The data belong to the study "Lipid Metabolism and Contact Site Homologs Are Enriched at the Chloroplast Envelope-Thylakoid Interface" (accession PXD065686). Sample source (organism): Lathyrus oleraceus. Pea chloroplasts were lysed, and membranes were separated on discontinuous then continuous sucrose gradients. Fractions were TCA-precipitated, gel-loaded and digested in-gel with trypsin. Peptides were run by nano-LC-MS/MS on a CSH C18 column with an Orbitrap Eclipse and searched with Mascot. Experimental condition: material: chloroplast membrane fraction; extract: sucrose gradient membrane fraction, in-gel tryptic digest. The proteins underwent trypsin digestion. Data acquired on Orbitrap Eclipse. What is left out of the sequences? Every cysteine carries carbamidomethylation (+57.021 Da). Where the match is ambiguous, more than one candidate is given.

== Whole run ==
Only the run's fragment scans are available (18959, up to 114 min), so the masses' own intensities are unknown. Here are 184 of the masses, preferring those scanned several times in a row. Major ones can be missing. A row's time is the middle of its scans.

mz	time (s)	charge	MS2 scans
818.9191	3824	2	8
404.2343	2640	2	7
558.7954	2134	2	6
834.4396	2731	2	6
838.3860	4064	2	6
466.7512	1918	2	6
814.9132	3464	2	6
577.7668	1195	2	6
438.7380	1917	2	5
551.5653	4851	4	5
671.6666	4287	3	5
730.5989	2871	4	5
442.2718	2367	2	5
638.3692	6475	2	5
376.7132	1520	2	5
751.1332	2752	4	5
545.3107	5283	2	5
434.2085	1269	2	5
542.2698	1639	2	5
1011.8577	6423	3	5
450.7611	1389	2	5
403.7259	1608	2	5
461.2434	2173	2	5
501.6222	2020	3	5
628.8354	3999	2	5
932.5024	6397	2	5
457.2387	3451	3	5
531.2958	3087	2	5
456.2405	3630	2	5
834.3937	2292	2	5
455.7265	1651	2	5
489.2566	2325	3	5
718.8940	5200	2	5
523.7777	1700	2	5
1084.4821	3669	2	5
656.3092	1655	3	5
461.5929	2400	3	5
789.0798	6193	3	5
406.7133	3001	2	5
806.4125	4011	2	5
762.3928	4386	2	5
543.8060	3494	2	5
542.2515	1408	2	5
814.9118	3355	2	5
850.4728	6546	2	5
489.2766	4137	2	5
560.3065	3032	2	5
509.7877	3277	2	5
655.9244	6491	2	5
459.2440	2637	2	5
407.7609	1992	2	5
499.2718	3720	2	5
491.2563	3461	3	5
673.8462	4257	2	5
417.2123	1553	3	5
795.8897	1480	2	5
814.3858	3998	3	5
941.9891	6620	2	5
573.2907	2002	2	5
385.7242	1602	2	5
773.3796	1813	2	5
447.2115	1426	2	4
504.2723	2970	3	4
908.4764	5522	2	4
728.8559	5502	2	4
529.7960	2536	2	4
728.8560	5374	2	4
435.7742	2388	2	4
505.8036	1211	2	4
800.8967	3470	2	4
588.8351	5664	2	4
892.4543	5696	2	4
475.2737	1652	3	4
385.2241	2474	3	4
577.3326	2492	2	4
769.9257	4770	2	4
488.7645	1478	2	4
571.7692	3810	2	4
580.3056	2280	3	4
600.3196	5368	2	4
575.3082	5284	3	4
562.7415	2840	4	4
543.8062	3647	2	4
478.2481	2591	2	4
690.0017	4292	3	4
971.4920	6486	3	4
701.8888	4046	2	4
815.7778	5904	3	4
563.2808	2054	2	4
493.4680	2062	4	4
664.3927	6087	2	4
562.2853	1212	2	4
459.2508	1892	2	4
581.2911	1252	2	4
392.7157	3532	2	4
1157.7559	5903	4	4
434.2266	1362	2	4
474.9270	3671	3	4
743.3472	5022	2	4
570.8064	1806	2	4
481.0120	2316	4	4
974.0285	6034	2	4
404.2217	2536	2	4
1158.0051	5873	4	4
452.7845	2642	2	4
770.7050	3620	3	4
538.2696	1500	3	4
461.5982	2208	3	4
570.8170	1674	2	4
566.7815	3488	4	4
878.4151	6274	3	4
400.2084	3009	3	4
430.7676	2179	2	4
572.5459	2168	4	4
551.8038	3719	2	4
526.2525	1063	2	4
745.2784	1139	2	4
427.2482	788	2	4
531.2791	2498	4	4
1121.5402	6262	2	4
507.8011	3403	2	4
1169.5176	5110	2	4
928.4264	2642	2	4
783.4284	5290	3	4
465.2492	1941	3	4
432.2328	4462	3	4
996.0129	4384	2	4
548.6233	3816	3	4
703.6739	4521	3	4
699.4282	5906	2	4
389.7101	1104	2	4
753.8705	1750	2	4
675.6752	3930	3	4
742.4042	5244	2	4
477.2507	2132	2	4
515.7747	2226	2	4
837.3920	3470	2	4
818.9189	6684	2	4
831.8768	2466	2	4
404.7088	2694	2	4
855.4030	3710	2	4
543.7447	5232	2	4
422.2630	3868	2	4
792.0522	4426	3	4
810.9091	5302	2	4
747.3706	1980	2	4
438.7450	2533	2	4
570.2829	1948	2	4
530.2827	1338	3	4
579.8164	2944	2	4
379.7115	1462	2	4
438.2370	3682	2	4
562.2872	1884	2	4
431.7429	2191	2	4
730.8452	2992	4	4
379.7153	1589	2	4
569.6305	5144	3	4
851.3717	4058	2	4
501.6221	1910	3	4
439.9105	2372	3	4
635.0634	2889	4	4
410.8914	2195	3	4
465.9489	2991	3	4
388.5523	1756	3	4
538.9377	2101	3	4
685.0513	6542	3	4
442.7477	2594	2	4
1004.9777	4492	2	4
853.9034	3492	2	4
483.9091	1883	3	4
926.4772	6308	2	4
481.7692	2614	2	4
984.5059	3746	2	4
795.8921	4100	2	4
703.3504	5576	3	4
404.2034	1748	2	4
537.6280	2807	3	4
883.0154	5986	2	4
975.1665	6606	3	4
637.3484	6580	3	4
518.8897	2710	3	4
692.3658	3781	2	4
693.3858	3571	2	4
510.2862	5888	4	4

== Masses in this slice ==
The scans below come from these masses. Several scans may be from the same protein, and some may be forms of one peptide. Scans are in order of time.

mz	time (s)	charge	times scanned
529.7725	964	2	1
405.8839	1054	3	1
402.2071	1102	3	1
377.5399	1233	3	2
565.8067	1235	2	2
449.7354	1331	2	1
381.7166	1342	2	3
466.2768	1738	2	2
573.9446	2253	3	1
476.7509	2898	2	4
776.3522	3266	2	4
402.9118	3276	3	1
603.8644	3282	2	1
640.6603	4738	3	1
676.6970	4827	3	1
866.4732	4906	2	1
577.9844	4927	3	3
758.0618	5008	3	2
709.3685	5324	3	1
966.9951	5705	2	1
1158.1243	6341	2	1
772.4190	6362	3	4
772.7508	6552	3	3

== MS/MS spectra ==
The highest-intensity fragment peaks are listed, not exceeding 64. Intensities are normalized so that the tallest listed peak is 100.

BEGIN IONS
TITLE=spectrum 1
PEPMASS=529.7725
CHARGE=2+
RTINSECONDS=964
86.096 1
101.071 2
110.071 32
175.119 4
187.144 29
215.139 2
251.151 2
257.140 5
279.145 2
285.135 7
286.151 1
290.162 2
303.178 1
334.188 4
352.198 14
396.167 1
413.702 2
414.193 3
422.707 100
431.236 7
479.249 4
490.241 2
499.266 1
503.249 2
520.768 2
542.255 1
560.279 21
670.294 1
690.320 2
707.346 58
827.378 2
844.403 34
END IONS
Rank 1: TIHFEQQR - high
Source protein: ATP synthase subunit b, chloroplastic (atpF, P08214)
Fragment ions:
86.096,imm. L/I
101.071,imm. Q
110.071,imm. H
175.119,y1
187.144,a2
215.139,b2
251.151,internal-IH
257.140,internal-HF-CO
285.135,internal-HF
286.151,y2-NH3
303.178,y2
334.188,b3-H2O
352.198,b3
413.702,y6-H2O++
414.193,y6-NH3++
422.707,y6++
431.236,y3
479.249,y7++
499.266,b4
520.768,p-H2O++
560.279,y4
690.320,y5-NH3
707.346,y5
827.378,y6-NH3
844.403,y6

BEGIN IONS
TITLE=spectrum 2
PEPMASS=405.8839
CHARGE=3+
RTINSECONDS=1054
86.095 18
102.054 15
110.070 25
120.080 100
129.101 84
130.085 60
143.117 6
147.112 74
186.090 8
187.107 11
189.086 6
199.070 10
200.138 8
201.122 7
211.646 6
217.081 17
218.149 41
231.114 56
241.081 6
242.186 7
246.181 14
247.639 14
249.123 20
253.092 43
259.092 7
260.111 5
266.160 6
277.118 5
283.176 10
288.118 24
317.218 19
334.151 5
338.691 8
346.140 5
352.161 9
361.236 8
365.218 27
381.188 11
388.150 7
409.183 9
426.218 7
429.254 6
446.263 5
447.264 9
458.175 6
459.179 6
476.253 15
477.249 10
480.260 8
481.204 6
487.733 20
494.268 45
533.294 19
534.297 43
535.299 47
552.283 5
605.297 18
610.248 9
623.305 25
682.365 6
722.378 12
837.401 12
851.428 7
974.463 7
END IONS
Rank 1: LKHDVEEFAK - high
Source protein: Serine hydroxymethyltransferase, mitochondrial (P34899)
Fragment ions:
86.095,imm. L/I
102.054,imm. E
110.070,imm. H
120.080,imm. F
129.101,y1-H2O
130.085,y1-NH3
147.112,y1
200.138,y2-H2O
201.122,y2-NH3
218.149,y2
241.081,internal-EE-H2O
242.186,b2
247.639,b4++
249.123,internal-EF-CO
253.092,internal-HD
259.092,internal-EE
266.160,internal-KH
277.118,internal-EF
352.161,internal-HDV
361.236,b3-H2O
365.218,y3
381.188,internal-KHD
426.218,b7++
476.253,b4-H2O
477.249,b4-NH3
480.260,internal-KHDV
481.204,internal-HDVE
487.733,y8++
494.268,b4
605.297,y5-H2O
623.305,y5
722.378,b6
837.401,y7
851.428,b7
974.463,y8

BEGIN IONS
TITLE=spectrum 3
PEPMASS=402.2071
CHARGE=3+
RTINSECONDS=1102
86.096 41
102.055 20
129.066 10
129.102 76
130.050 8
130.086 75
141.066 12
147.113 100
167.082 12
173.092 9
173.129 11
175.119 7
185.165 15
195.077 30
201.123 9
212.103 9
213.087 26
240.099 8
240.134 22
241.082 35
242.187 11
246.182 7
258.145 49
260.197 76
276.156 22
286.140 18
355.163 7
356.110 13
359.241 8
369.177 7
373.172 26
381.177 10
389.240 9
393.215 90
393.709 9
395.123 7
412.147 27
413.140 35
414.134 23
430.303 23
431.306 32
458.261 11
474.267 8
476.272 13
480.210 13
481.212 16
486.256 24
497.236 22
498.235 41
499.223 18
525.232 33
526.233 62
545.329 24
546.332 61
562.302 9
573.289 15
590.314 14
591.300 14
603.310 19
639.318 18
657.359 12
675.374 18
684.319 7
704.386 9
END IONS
Rank 1: KEDLENSIEK - high
Source protein: Protein TIC 22-like, chloroplastic (KIW84_071927, A0A9D4VM10)
Fragment ions:
86.096,imm. L/I
102.055,imm. E
129.102,y1-H2O
130.086,y1-NH3
147.113,y1
240.134,b2-H2O
258.145,b2
276.156,y2
355.163,b3-H2O
373.172,b3
389.240,y3
458.261,y4-H2O
476.272,y4
486.256,b4
573.289,y5-NH3
590.314,y5

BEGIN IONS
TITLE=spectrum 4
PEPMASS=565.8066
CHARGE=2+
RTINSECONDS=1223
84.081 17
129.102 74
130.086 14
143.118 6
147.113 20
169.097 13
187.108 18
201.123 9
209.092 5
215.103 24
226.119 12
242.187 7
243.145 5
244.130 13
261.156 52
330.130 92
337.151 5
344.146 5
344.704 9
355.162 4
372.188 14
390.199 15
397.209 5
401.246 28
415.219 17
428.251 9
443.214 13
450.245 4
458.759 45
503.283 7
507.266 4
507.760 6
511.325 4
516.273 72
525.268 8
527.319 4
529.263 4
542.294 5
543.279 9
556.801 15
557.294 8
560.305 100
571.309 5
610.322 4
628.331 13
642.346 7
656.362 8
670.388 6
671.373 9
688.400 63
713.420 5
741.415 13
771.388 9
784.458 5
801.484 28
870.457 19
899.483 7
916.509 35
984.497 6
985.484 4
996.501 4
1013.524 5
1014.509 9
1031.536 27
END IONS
Rank 1: VDDLKGIENK - high
Source protein: Armadillo-like repeats domain-containing protein (KIW84_063209, A0A9D4W7Y8)
Fragment ions:
84.081,imm. K-NH3
129.102,y1-H2O
130.086,y1-NH3
147.113,y1
187.108,a2
215.103,b2
242.187,internal-LK
243.145,y2-H2O
244.130,y2-NH3
261.156,y2
330.130,b3
344.146,internal-DDL
344.704,y6++
372.188,y3-H2O
390.199,y3
401.246,y7++
415.219,a4
428.251,internal-KGIE
443.214,b4
450.245,y8-NH3++
458.759,y8++
503.283,y4
507.266,y9-H2O++
507.760,y9-NH3++
516.273,y9++
542.294,y5-H2O
543.279,y5-NH3
556.801,p-H2O++
557.294,p-NH3++
560.305,y5
571.309,b5
610.322,b6-H2O
628.331,b6
670.388,y6-H2O
671.373,y6-NH3
688.400,y6
713.420,a7
741.415,b7
784.458,y7-NH3
801.484,y7
870.457,b8
899.483,y8-NH3
916.509,y8
984.497,b9
1013.524,y9-H2O
1014.509,y9-NH3
1031.536,y9

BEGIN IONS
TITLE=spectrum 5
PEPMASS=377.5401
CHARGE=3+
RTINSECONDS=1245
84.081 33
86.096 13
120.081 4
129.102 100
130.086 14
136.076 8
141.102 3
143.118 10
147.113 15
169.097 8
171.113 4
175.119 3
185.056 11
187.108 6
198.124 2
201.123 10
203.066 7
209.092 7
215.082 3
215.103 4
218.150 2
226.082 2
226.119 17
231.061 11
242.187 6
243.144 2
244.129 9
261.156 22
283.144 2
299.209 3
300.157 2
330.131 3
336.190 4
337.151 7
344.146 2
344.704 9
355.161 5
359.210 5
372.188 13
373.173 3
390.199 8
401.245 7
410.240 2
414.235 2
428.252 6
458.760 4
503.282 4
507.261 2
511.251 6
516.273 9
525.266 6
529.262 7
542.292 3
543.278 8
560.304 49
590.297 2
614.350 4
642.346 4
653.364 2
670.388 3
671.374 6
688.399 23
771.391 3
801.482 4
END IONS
Same neutral mass as scan 4, in a different charge state and at about the same time. Recurring here: scan 4's y4, y5, y6, y6++, y7, y7++, y8++ and y9++.
Rank 1: VDDLKGIENK - high
Source protein: Armadillo-like repeats domain-containing protein (KIW84_063209, A0A9D4W7Y8)
Fragment ions:
84.081,imm. K-NH3
86.096,imm. L/I
129.102,y1-H2O
130.086,y1-NH3
143.118,internal-GI-CO
147.113,y1
171.113,internal-GI
187.108,a2
203.066,internal-DD-CO
215.103,b2
231.061,internal-DD
242.187,internal-LK
243.144,y2-H2O
244.129,y2-NH3
261.156,y2
299.209,internal-LKG
300.157,internal-GIE
330.131,b3
336.190,y6-NH3++
344.146,internal-DDL
344.704,y6++
372.188,y3-H2O
373.173,y3-NH3
390.199,y3
401.245,y7++
414.235,internal-DLKG
428.252,internal-KGIE
458.760,y8++
503.282,y4
516.273,y9++
542.292,y5-H2O
543.278,y5-NH3
560.304,y5
670.388,y6-H2O
671.374,y6-NH3
688.399,y6
801.482,y7

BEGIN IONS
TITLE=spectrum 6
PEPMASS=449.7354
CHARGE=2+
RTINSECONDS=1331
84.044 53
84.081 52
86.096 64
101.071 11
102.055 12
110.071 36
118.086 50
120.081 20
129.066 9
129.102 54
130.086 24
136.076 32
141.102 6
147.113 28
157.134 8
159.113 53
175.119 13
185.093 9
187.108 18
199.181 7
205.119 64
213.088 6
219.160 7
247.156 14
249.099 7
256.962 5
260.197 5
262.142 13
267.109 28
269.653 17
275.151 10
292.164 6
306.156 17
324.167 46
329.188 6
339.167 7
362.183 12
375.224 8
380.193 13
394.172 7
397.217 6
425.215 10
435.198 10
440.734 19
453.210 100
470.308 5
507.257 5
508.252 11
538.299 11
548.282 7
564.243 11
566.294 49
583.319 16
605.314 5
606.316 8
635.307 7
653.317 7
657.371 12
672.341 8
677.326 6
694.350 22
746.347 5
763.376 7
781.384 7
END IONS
Rank 1: SVHELQSV - high
Source protein: Carbamoyl phosphate synthase small chain, chloroplastic (KIW84_052040, A0A9D4WP14)
Fragment ions:
84.044,imm. E-H2O
86.096,imm. L/I
101.071,imm. Q
102.055,imm. E
110.071,imm. H
118.086,y1
159.113,a2
187.108,b2
205.119,y2
249.099,internal-HE-H2O
267.109,internal-HE
306.156,b3-H2O
324.167,b3
339.167,b6-NH3++
362.183,internal-HEL-H2O
380.193,internal-HEL
397.217,y7-H2O++
425.215,a4
435.198,b4-H2O
440.734,p-H2O++
453.210,b4
508.252,internal-HELQ
538.299,a5
548.282,b5-H2O
566.294,b5
677.326,b6-NH3
694.350,b6
763.376,b7-H2O
781.384,b7

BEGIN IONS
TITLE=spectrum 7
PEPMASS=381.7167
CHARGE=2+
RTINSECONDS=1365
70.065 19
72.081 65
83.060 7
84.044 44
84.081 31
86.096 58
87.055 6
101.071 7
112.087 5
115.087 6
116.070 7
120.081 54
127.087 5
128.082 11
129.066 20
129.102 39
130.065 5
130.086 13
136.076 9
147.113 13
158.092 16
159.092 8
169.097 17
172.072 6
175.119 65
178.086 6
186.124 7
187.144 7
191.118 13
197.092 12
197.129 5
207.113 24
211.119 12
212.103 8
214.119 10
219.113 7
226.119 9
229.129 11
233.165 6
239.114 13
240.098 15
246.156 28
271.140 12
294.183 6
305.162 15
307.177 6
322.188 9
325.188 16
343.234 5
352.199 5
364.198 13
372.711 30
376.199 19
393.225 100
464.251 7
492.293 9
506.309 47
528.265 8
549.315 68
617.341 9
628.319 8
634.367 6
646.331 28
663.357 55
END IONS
Rank 1: VNGVAFR - high
Source protein: Protein TIC 22-like, chloroplastic (KIW84_071927, A0A9D4VM10)
Fragment ions:
72.081,imm. V
87.055,imm. N
112.087,imm. R-NH3
120.081,imm. F
158.092,y1-NH3
172.072,internal-NG
175.119,y1
186.124,a2
191.118,internal-AF-CO
197.092,b2-NH3
214.119,b2
219.113,internal-AF
271.140,b3
305.162,y2-NH3
322.188,y2
352.199,b4-H2O
372.711,p-H2O++
376.199,y3-NH3
393.225,y3
492.293,y4
549.315,y5
646.331,y6-NH3
663.357,y6

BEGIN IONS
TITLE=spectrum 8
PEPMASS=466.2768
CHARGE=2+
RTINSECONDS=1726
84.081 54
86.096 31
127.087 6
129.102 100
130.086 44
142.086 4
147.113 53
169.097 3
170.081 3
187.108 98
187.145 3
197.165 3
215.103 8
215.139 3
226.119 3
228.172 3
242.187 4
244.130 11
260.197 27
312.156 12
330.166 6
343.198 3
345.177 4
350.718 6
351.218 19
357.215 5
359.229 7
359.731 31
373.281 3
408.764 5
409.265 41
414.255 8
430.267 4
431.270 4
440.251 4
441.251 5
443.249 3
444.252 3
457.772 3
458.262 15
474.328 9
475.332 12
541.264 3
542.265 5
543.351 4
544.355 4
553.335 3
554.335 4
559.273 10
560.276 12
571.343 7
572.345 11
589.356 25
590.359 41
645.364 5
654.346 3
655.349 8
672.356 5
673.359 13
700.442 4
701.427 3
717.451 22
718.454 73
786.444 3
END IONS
Rank 1: DVKDTILK - high
Source protein: Short-chain dehydrogenase TIC 32, chloroplastic (TIC32, Q6RVV4)
Fragment ions:
84.081,imm. K-NH3
86.096,imm. L/I
129.102,y1-H2O
130.086,y1-NH3
147.113,y1
187.108,a2
215.103,b2
242.187,y2-H2O
260.197,y2
312.156,internal-DTI-H2O
330.166,internal-DTI
343.198,b3
345.177,internal-KDT
350.718,y6-NH3++
359.229,y6++
373.281,y3
408.764,y7++
443.249,internal-DTIL
458.262,internal-KDTI
474.328,y4
541.264,b5-H2O
559.273,b5
571.343,y5-H2O
589.356,y5
654.346,b6-H2O
672.356,b6
717.451,y6

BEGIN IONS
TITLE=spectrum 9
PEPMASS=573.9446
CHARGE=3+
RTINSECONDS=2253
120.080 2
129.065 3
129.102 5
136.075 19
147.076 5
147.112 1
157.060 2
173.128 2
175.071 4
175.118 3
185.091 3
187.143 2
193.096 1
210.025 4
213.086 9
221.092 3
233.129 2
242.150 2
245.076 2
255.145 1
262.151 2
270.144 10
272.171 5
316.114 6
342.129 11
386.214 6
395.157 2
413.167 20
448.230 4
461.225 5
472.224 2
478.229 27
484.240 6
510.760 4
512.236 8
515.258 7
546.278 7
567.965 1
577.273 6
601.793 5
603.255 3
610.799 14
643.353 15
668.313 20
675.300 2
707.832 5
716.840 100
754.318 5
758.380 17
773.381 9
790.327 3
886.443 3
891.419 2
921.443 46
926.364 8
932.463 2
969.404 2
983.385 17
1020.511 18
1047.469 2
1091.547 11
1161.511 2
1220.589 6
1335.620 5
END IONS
Rank 1: SSLPDEAVYDKENPR - high
Source protein: Serine hydroxymethyltransferase, mitochondrial (P34899)
Fragment ions:
136.075,imm. Y
147.076,a2
157.060,b2-H2O
175.071,b2
175.118,y1
185.091,internal-PD-CO
213.086,internal-PD
245.076,internal-DE
255.145,y2-NH3
270.144,b3-H2O
272.171,y2
316.114,internal-DEA
342.129,internal-PDE
386.214,y3
413.167,internal-PDEA
461.225,y7++
478.229,y12+++
510.760,y8++
512.236,internal-PDEAV
515.258,y4
546.278,y9++
601.793,y10-H2O++
610.799,y10++
643.353,y5
668.313,y11++
675.300,internal-PDEAVY
707.832,y12-H2O++
716.840,y12++
758.380,y6
773.381,y13++
921.443,y7
1020.511,y8
1091.547,y9
1220.589,y10
1335.620,y11

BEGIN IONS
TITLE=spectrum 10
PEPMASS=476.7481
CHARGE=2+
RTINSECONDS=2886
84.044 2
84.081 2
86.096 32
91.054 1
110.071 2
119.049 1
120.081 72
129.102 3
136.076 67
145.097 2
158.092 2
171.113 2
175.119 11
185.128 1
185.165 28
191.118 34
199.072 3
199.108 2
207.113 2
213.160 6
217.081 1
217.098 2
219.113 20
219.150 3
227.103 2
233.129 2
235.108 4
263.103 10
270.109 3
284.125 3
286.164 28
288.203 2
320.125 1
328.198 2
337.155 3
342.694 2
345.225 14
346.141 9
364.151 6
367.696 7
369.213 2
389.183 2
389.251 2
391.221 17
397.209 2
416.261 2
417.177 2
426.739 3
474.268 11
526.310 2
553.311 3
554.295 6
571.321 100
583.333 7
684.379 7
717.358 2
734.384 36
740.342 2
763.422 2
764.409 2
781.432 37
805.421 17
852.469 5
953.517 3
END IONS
Rank 1: FAYPEGIR - high
Source protein: Short-chain dehydrogenase TIC 32, chloroplastic (TIC32, Q6RVV4)
Fragment ions:
84.044,imm. E-H2O
86.096,imm. L/I
120.081,imm. F
136.076,imm. Y
158.092,y1-NH3
171.113,internal-GI
175.119,y1
191.118,a2
199.108,internal-PE-CO
207.113,internal-AY-CO
219.113,b2
227.103,internal-PE
235.108,internal-AY
284.125,internal-PEG
286.164,y5++
288.203,y2
328.198,y3-NH3
345.225,y3
367.696,y6++
397.209,internal-PEGI
474.268,y4
553.311,y5-H2O
554.295,y5-NH3
571.321,y5
717.358,y6-NH3
734.384,y6
805.421,y7

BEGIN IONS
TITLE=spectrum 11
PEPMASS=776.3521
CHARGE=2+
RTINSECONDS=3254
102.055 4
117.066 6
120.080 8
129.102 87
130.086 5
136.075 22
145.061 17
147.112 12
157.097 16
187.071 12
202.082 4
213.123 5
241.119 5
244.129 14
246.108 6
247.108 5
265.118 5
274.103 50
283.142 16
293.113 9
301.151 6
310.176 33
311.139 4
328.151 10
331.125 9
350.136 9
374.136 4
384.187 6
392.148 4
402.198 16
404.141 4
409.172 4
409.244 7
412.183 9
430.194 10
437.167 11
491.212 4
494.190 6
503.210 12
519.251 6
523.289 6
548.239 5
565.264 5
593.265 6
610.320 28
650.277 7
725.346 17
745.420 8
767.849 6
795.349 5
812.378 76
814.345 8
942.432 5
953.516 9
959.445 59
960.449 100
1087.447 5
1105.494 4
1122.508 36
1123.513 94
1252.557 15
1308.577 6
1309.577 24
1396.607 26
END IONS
Rank 1: GVSGEYFSDSNVYK - high
Source protein: Short-chain dehydrogenase TIC 32, chloroplastic (TIC32, Q6RVV4)
Fragment ions:
102.055,imm. E
117.066,internal-SG-CO
120.080,imm. F
129.102,a2
130.086,y1-NH3
136.075,imm. Y
145.061,internal-SG
147.112,y1
157.097,b2
187.071,internal-GE
202.082,internal-SN
244.129,b3
265.118,internal-EY-CO
274.103,internal-SGE
283.142,b4-H2O
293.113,internal-EY
301.151,b4
310.176,y2
311.139,internal-YF
350.136,internal-GEY
402.198,a5
404.141,internal-SDSN
409.244,y3
412.183,b5-H2O
430.194,b5
437.167,internal-SGEY
523.289,y4
610.320,y5
725.346,y6
795.349,y7-NH3
812.378,y7
959.445,y8
1105.494,y9-NH3
1122.508,y9
1308.577,y11

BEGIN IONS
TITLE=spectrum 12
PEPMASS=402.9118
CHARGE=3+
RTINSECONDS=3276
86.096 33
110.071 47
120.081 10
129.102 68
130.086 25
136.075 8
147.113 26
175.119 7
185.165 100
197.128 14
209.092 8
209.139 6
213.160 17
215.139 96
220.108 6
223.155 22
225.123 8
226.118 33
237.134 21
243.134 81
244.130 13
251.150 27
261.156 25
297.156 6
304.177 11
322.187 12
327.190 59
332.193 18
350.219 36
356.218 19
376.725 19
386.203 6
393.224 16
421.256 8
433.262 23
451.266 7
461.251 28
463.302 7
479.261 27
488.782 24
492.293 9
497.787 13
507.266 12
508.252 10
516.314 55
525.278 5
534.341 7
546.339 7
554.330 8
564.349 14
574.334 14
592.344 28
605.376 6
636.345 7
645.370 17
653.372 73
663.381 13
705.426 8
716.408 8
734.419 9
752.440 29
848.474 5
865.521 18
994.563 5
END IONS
Rank 1: VLELVHIAANK - high
Source protein: Serine hydroxymethyltransferase, mitochondrial (P34899)
Fragment ions:
86.096,imm. L/I
110.071,imm. H
129.102,y1-H2O
130.086,y1-NH3
147.113,y1
185.165,a2
209.139,internal-VH-CO
213.160,b2
215.139,internal-LE-CO
223.155,internal-HI-CO
225.123,internal-LE-H2O
237.134,internal-VH
243.134,internal-LE
244.130,y2-NH3
251.150,internal-HI
261.156,y2
322.187,internal-HIA
327.190,y6++
332.193,y3
350.219,internal-LVH
356.218,internal-LEL
376.725,y7++
386.203,y4-NH3
393.224,internal-HIAA
421.256,internal-VHIA
433.262,y8++
463.302,internal-LVHI
479.261,internal-ELVH
488.782,y9-H2O++
497.787,y9++
516.314,y5
554.330,y10++
636.345,y6-NH3
653.372,y6
752.440,y7
865.521,y8
994.563,y9

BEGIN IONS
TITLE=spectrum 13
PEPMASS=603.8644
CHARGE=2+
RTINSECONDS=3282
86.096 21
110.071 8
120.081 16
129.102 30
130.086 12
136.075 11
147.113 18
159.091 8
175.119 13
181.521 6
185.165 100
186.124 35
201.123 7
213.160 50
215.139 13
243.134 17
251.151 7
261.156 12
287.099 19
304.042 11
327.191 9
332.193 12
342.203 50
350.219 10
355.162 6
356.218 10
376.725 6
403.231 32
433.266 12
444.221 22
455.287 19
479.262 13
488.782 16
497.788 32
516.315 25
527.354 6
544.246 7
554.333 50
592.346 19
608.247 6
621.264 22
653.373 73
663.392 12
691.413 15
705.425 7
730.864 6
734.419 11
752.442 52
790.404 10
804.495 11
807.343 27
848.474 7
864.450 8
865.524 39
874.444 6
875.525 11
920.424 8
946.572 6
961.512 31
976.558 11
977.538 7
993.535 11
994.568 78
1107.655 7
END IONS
Same neutral mass as scan 12, in a different charge state and at about the same time. The peaks in common include scan 12's y6++, y7, y7++, y8, y8++, y9, y9++ and y10++.
Rank 1: VLELVHIAANK - high
Source protein: Serine hydroxymethyltransferase, mitochondrial (P34899)
Fragment ions:
86.096,imm. L/I
110.071,imm. H
129.102,y1-H2O
130.086,y1-NH3
147.113,y1
185.165,a2
213.160,b2
215.139,internal-LE-CO
243.134,internal-LE
251.151,internal-HI
261.156,y2
327.191,y6++
332.193,y3
342.203,b3
350.219,internal-LVH
356.218,internal-LEL
376.725,y7++
403.231,y4
433.266,y8++
455.287,b4
479.262,internal-ELVH
488.782,y9-H2O++
497.788,y9++
516.315,y5
554.333,y10++
653.373,y6
691.413,b6
752.442,y7
804.495,b7
865.524,y8
946.572,b9
976.558,y9-H2O
977.538,y9-NH3
994.568,y9
1107.655,y10

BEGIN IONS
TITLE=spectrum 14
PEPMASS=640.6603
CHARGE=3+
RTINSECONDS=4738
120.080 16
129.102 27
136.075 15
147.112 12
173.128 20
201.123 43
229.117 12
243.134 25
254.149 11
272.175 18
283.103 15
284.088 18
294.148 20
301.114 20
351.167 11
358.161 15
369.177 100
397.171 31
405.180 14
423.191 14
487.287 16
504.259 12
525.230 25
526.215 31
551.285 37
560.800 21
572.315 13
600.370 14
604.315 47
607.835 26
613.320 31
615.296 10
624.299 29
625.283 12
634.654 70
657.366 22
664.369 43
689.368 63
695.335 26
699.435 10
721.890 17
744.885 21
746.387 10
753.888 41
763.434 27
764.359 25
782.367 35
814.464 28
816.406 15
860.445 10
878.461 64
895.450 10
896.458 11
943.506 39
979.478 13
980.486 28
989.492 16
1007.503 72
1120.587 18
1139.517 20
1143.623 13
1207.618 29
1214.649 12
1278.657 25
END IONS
Rank 1: QGDIEVASLEDVIKEM[Oxidation]K - high
Source protein: Protein TIC 22-like, chloroplastic (KIW84_071927, A0A9D4VM10)
Fragment ions:
129.102,y1-H2O
147.112,y1
173.128,internal-SL-CO
201.123,internal-SL
229.117,internal-DI
243.134,internal-IE
283.103,b3-H2O
284.088,b3-NH3
294.148,y2
301.114,b3
358.161,internal-DIE
397.171,b4-NH3
405.180,y3-H2O
423.191,y3
487.287,y4-CH4SO
504.259,y8++
525.230,b5-H2O
526.215,b5-NH3
551.285,y4
560.800,y9++
572.315,y10-CH4SO++
600.370,y5-CH4SO
604.315,y10++
624.299,b6-H2O
625.283,b6-NH3
634.654,p-H2O+++
657.366,y12-CH4SO++
664.369,y5
689.368,y12++
695.335,b7-H2O
699.435,y6-CH4SO
721.890,y13-CH4SO++
744.885,y13-H2O++
753.888,y13++
763.434,y6
782.367,b8-H2O
814.464,y7-CH4SO
860.445,y7-H2O
878.461,y7
895.450,b9-H2O
896.458,y16++
943.506,y8-CH4SO
989.492,y8-H2O
1007.503,y8
1120.587,y9
1139.517,b11-H2O
1143.623,y10-CH4SO
1207.618,y10
1278.657,y11

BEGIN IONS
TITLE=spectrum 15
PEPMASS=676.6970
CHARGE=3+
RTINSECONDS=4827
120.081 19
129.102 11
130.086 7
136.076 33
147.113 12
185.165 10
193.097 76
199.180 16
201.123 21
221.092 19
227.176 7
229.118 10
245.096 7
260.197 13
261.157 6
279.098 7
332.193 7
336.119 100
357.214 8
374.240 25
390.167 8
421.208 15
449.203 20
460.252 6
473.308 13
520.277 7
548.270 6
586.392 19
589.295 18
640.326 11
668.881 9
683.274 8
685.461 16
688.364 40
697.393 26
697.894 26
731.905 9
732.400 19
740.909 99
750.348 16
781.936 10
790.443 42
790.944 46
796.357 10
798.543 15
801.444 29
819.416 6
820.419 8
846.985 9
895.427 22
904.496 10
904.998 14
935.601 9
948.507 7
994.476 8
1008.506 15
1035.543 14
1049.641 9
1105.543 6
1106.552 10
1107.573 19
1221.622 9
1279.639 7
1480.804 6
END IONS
Rank 1: GYDLVSGGTENHLVLVNLK - high
Source protein: Serine hydroxymethyltransferase, mitochondrial (P34899)
Fragment ions:
129.102,y1-H2O
130.086,y1-NH3
136.076,imm. Y
147.113,y1
193.097,a2
201.123,internal-DL-CO
221.092,b2
229.118,internal-DL
260.197,y2
279.098,internal-YD
336.119,b3
357.214,y3-NH3
374.240,y3
421.208,a4
449.203,b4
473.308,y4
520.277,a5
548.270,b5
586.392,y5
668.881,y12++
685.461,y6
697.393,y13++
697.894,y13++ isotope
731.905,y14-H2O++
732.400,y14-NH3++
740.909,y14++
781.936,y15-NH3++
790.443,y15++
790.944,y15++ isotope
798.543,y7
819.416,b16-NH3++
846.985,y16++
904.496,y17++
904.998,y17++ isotope
935.601,y8
1049.641,y9
1480.804,y14

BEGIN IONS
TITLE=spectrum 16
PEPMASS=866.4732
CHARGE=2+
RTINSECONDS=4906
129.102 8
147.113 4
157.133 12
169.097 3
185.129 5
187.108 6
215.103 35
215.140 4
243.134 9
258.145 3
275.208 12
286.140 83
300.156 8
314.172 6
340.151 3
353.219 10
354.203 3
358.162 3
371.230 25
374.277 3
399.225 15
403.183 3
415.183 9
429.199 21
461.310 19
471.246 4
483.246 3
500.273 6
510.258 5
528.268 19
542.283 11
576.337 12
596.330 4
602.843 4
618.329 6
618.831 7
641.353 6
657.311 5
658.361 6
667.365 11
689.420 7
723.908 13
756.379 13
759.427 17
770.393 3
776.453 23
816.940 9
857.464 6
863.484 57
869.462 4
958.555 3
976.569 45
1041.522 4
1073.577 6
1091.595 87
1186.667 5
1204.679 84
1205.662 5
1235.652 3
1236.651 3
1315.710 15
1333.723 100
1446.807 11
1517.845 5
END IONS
Rank 1: VDAIELDLSSLDSVKK - high
Source protein: Short-chain dehydrogenase TIC 32, chloroplastic (TIC32, Q6RVV4)
Fragment ions:
129.102,y1-H2O
147.113,y1
157.133,internal-AI-CO
185.129,internal-AI
187.108,a2
215.103,b2
215.140,internal-IE-CO
243.134,internal-IE
258.145,a3
275.208,y2
286.140,b3
300.156,internal-DAI
314.172,internal-AIE
340.151,internal-ELD-H2O
358.162,internal-ELD
371.230,a4
374.277,y3
399.225,b4
403.183,internal-DLSS
429.199,internal-DAIE
461.310,y4
471.246,internal-IELD
500.273,a5
510.258,b5-H2O
528.268,b5
576.337,y5
602.843,y11++
641.353,b6
658.361,y12-H2O++
667.365,y12++
689.420,y6
723.908,y13++
756.379,b7
759.427,y14++
776.453,y7
816.940,y15++
857.464,p-H2O++
863.484,y8
869.462,b8
958.555,y9-H2O
976.569,y9
1073.577,y10-H2O
1091.595,y10
1186.667,y11-H2O
1204.679,y11
1315.710,y12-H2O
1333.723,y12
1446.807,y13
1517.845,y14

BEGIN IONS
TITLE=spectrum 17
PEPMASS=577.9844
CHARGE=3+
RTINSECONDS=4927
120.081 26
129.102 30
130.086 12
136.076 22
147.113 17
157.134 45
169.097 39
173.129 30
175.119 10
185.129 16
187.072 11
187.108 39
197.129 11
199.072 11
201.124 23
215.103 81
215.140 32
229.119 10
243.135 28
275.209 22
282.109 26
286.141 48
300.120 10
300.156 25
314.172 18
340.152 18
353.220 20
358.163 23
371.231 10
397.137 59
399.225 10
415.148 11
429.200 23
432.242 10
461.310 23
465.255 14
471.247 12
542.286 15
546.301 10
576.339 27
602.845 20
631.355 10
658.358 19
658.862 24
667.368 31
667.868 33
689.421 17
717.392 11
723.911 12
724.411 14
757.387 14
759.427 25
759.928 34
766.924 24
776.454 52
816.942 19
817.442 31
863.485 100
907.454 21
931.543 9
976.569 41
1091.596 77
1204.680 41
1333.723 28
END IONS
Same neutral mass as scan 16, in a different charge state and at about the same time. Shared peaks include scan 16's y10, y11, y11++, y12, y12++, y13++, y14++ and y15++.
Rank 1: VDAIELDLSSLDSVKK - high
Source protein: Short-chain dehydrogenase TIC 32, chloroplastic (TIC32, Q6RVV4)
Fragment ions:
129.102,y1-H2O
130.086,y1-NH3
147.113,y1
157.134,internal-AI-CO
173.129,internal-LS-CO
185.129,internal-AI
187.072,internal-DA
187.108,a2
201.124,internal-LS
215.103,b2
215.140,internal-IE-CO
229.119,internal-LD
243.135,internal-IE
275.209,y2
286.141,b3
300.156,internal-DAI
314.172,internal-AIE
340.152,internal-ELD-H2O
358.163,internal-ELD
371.231,a4
399.225,b4
429.200,internal-DAIE
432.242,y8++
461.310,y4
471.247,internal-IELD
546.301,y10++
576.339,y5
602.845,y11++
658.358,y12-H2O++
658.862,y12-H2O++ isotope
667.368,y12++
667.868,y12++ isotope
689.421,y6
723.911,y13++
724.411,y13++ isotope
759.427,y14++
759.928,y14++ isotope
776.454,y7
816.942,y15++
817.442,y15++ isotope
863.485,y8
976.569,y9
1091.596,y10
1204.680,y11
1333.723,y12

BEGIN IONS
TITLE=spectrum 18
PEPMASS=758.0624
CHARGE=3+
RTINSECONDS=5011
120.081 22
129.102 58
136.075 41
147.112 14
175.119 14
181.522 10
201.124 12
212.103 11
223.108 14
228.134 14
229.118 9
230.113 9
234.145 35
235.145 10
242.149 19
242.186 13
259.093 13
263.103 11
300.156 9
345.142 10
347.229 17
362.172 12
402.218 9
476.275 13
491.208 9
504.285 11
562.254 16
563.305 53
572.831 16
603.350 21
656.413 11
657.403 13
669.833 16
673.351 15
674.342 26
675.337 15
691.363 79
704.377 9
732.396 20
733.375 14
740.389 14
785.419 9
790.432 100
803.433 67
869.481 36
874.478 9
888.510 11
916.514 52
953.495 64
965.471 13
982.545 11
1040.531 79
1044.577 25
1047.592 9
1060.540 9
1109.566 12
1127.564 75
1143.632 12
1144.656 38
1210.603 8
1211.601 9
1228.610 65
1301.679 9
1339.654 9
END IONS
Rank 1: LKDFVEALQTSSYVQSEISK - high
Source protein: Serine hydroxymethyltransferase, mitochondrial (P34899)
Fragment ions:
120.081,imm. F
129.102,y1-H2O
136.075,imm. Y
147.112,y1
201.124,internal-IS
212.103,internal-QT-H2O
228.134,internal-VQ
229.118,internal-VE
230.113,internal-QT
234.145,y2
242.149,internal-LQ
242.186,b2
263.103,internal-DF
300.156,internal-VEA
345.142,internal-QSE
347.229,y3
362.172,internal-DFV
402.218,b7++
476.275,y4
504.285,b4
563.305,y5
603.350,b5
669.833,y12-H2O++
673.351,y6-H2O
674.342,y6-NH3
691.363,y6
732.396,b6
733.375,b13-NH3++
785.419,b7-H2O
790.432,y7
803.433,b7
916.514,b8
953.495,y8
1040.531,y9
1044.577,b9
1127.564,y10
1210.603,y11-H2O
1211.601,y11-H2O isotope
1228.610,y11
1301.679,b12-H2O
1339.654,y12-NH3

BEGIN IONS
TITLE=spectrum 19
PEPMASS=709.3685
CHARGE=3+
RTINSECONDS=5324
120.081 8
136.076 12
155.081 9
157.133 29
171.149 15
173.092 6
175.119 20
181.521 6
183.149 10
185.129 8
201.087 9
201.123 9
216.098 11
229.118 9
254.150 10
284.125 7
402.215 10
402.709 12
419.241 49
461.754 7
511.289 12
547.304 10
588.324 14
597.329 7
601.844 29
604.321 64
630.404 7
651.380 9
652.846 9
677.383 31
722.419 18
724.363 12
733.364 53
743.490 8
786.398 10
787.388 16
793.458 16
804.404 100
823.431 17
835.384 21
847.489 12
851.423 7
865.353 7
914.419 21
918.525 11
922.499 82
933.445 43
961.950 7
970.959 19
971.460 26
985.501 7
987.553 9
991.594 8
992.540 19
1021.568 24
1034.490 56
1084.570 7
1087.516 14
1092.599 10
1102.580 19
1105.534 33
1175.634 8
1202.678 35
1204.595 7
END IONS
Rank 1: VVGPAGGLAAEVATEAEGQPFR - high
Source protein: Protein STRICTOSIDINE SYNTHASE-LIKE 10 (KIW84_032596, A0A9D4XUP5)
Fragment ions:
120.081,imm. F
155.081,internal-GP
157.133,internal-LA-CO
171.149,a2
173.092,internal-AT
175.119,y1
185.129,internal-LA
201.087,internal-AE
201.123,internal-EV-CO
229.118,internal-EV
254.150,internal-VGP
402.215,y3-NH3
419.241,y3
547.304,y4
604.321,y5
651.380,b8
722.419,b9
733.364,y6
793.458,b10
804.404,y7
922.499,b11
933.445,y8
1021.568,b12
1034.490,y9
1087.516,y10-H2O
1092.599,b13
1105.534,y10
1175.634,b14-H2O
1204.595,y11

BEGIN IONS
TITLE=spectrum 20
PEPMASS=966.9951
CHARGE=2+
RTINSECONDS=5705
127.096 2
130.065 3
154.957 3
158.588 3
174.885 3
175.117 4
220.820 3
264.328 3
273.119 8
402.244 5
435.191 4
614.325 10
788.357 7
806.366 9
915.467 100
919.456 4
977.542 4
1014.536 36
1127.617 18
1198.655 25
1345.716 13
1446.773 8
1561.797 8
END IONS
Rank 1: SGQVDTFAIVPGFPDNIR - high
Source protein: Protein STRICTOSIDINE SYNTHASE-LIKE 10 (KIW84_032596, A0A9D4XUP5)
Fragment ions:
175.117,y1
273.119,b3
402.244,y3
614.325,y5
788.357,b8-H2O
806.366,b8
915.467,y8
919.456,b9
1014.536,y9
1127.617,y10
1198.655,y11
1345.716,y12
1446.773,y13
1561.797,y14

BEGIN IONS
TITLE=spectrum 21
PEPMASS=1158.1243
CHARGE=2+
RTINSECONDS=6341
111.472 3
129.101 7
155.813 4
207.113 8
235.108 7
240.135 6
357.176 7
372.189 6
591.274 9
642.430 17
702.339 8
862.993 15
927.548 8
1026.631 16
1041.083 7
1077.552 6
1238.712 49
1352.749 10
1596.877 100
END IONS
Rank 1: YALNEKPFNPDVVADLIQLR - fairly high
Source protein: Armadillo-like repeats domain-containing protein (KIW84_063209, A0A9D4W7Y8)
Fragment ions:
207.113,a2
235.108,b2
357.176,internal-LNE
372.189,internal-NEK
591.274,b5
642.430,y5
702.339,b6-NH3
862.993,y15++
927.548,y8
1026.631,y9
1041.083,y18++
1077.552,b9
1238.712,y11
1352.749,y12
1596.877,y14

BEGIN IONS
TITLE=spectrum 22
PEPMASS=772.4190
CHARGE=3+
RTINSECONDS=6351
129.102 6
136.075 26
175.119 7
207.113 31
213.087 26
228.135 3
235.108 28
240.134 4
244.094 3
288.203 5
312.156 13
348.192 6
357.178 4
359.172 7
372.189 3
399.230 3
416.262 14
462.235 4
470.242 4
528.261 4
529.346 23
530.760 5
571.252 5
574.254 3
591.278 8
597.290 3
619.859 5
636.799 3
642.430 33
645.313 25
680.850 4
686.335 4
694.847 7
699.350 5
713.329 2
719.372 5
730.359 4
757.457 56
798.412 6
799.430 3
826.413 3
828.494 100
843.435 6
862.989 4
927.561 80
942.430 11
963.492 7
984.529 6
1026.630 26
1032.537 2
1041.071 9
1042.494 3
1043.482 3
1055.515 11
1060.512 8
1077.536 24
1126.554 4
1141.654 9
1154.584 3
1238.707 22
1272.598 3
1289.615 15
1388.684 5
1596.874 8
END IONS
The same neutral mass as scan 21, at another charge and at about the same time. The peaks in common include that scan's b9, y5, y8, y9, y11, y14, y15++ and y18++.
Rank 1: YALNEKPFNPDVVADLIQLR - high
Source protein: Armadillo-like repeats domain-containing protein (KIW84_063209, A0A9D4W7Y8)
Fragment ions:
136.075,imm. Y
175.119,y1
207.113,a2
213.087,internal-PD
228.135,internal-LN
235.108,b2
244.094,internal-NE
288.203,y2
312.156,internal-PDV
348.192,b3
357.178,internal-LNE
359.172,internal-PFN
372.189,internal-NEK
399.230,y3-NH3
416.262,y3
462.235,b4
529.346,y4
530.760,b9-NH3++
571.252,internal-PFNPD
574.254,b5-NH3
591.278,b5
597.290,internal-PDVVAD
619.859,y11++
636.799,b11-NH3++
642.430,y5
645.313,b11++
686.335,b12-NH3++
694.847,b12++
719.372,b6
757.457,y6
798.412,b7-H2O
828.494,y7
862.989,y15++
927.561,y8
963.492,b8
984.529,y17++
1026.630,y9
1041.071,y18++
1060.512,b9-NH3
1077.536,b9
1141.654,y10
1238.707,y11
1272.598,b11-NH3
1289.615,b11
1388.684,b12
1596.874,y14

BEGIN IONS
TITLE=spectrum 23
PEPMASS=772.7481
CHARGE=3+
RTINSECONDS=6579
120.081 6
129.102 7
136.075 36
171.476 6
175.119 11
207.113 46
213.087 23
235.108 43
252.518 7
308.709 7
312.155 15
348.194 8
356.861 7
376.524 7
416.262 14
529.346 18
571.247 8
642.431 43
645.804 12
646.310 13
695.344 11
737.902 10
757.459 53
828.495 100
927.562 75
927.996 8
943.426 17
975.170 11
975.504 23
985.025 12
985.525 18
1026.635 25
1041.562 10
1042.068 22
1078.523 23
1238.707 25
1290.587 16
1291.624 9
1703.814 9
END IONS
Against scan 22, this peptide measures about 0.99 Da heavier. The peaks in common include that scan's y3, y4, y5, y6, y7, y8, y9 and y11. Shifted by that mass, divided by the ion's charge: scan 22's b9 to 1078.523, b11++ to 645.804, b12++ to 695.344, y17++ to 985.025, y18++ to 1041.562.
Rank 1: YALNEKPFN[Deamidated]PDVVADLIQLR - medium; alternatively YALN[Deamidated]EKPFNPDVVADLIQLR - very low
Same sequence; the site is what is uncertain.
Source protein: Armadillo-like repeats domain-containing protein (KIW84_063209, A0A9D4W7Y8)
Fragment ions under the best match:
120.081,imm. F
136.075,imm. Y
175.119,y1
207.113,a2
213.087,internal-N[Deamidated]P
235.108,b2
312.155,internal-PDV
348.194,b3
416.262,y3
529.346,y4
642.431,y5
645.804,b11++
646.310,b11++ isotope
695.344,b12++
757.459,y6
828.495,y7
927.562,y8
927.996,y16++
985.025,y17++
985.525,y17++ isotope
1026.635,y9
1041.562,y18++
1042.068,y18++ isotope
1078.523,b9
1238.707,y11

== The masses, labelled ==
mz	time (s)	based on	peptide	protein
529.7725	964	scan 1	TIHFEQQR	atpF
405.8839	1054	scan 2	LKHDVEEFAK	Serine hydroxymethyltransferase, mitochondrial (P34899)
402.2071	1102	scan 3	KEDLENSIEK	Protein TIC 22-like, chloroplastic (A0A9D4VM10)
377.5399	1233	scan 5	VDDLKGIENK	Armadillo-like repeats domain-containing protein (A0A9D4W7Y8)
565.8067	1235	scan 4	VDDLKGIENK	Armadillo-like repeats domain-containing protein (A0A9D4W7Y8)
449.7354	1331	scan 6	SVHELQSV	Carbamoyl phosphate synthase small chain, chloroplastic (A0A9D4WP14)
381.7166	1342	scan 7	VNGVAFR	Protein TIC 22-like, chloroplastic (A0A9D4VM10)
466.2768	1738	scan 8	DVKDTILK	TIC32
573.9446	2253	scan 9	SSLPDEAVYDKENPR	Serine hydroxymethyltransferase, mitochondrial (P34899)
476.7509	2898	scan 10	FAYPEGIR	TIC32
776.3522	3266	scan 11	GVSGEYFSDSNVYK	TIC32
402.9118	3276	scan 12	VLELVHIAANK	Serine hydroxymethyltransferase, mitochondrial (P34899)
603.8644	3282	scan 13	VLELVHIAANK	Serine hydroxymethyltransferase, mitochondrial (P34899)
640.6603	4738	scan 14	QGDIEVASLEDVIKEM[Oxidation]K	Protein TIC 22-like, chloroplastic (A0A9D4VM10)
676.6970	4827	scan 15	GYDLVSGGTENHLVLVNLK	Serine hydroxymethyltransferase, mitochondrial (P34899)
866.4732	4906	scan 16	VDAIELDLSSLDSVKK	TIC32
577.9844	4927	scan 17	VDAIELDLSSLDSVKK	TIC32
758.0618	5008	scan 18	LKDFVEALQTSSYVQSEISK	Serine hydroxymethyltransferase, mitochondrial (P34899)
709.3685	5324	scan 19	VVGPAGGLAAEVATEAEGQPFR	Protein STRICTOSIDINE SYNTHASE-LIKE 10 (A0A9D4XUP5)
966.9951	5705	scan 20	SGQVDTFAIVPGFPDNIR	Protein STRICTOSIDINE SYNTHASE-LIKE 10 (A0A9D4XUP5)
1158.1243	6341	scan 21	YALNEKPFNPDVVADLIQLR	Armadillo-like repeats domain-containing protein (A0A9D4W7Y8)
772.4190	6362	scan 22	YALNEKPFNPDVVADLIQLR	Armadillo-like repeats domain-containing protein (A0A9D4W7Y8)
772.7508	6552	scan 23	YALNEKPFN[Deamidated]PDVVADLIQLR (site uncertain)	Armadillo-like repeats domain-containing protein (A0A9D4W7Y8)

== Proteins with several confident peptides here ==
- Scans 2, 9, 12, 13, 15 and 18: 5 peptides of Serine hydroxymethyltransferase, mitochondrial (P34899). These scans cover residues 31-45, 375-393, 405-415 and 473-502 of its 518 residues.
- Scans 3, 7 and 14: 3 peptides of Protein TIC 22-like, chloroplastic (KIW84_071927, A0A9D4VM10). These scans cover residues 148-154, 206-215 and 229-245 of its 273 residues.
- Scans 4, 5, 21, 22 and 23: 2 peptides of Armadillo-like repeats domain-containing protein (KIW84_063209, A0A9D4W7Y8). These scans cover residues 172-181 and 196-215 of its 330 residues.
- Scans 8, 10, 11, 16 and 17: 4 peptides of Short-chain dehydrogenase TIC 32, chloroplastic (TIC32, Q6RVV4). These scans cover residues 69-76, 83-98, 176-183 and 278-291 of its 316 residues.
- Scans 19 and 20: 2 peptides of Protein STRICTOSIDINE SYNTHASE-LIKE 10 (KIW84_032596, A0A9D4XUP5). These scans cover residues 158-179 and 272-289 of its 391 residues.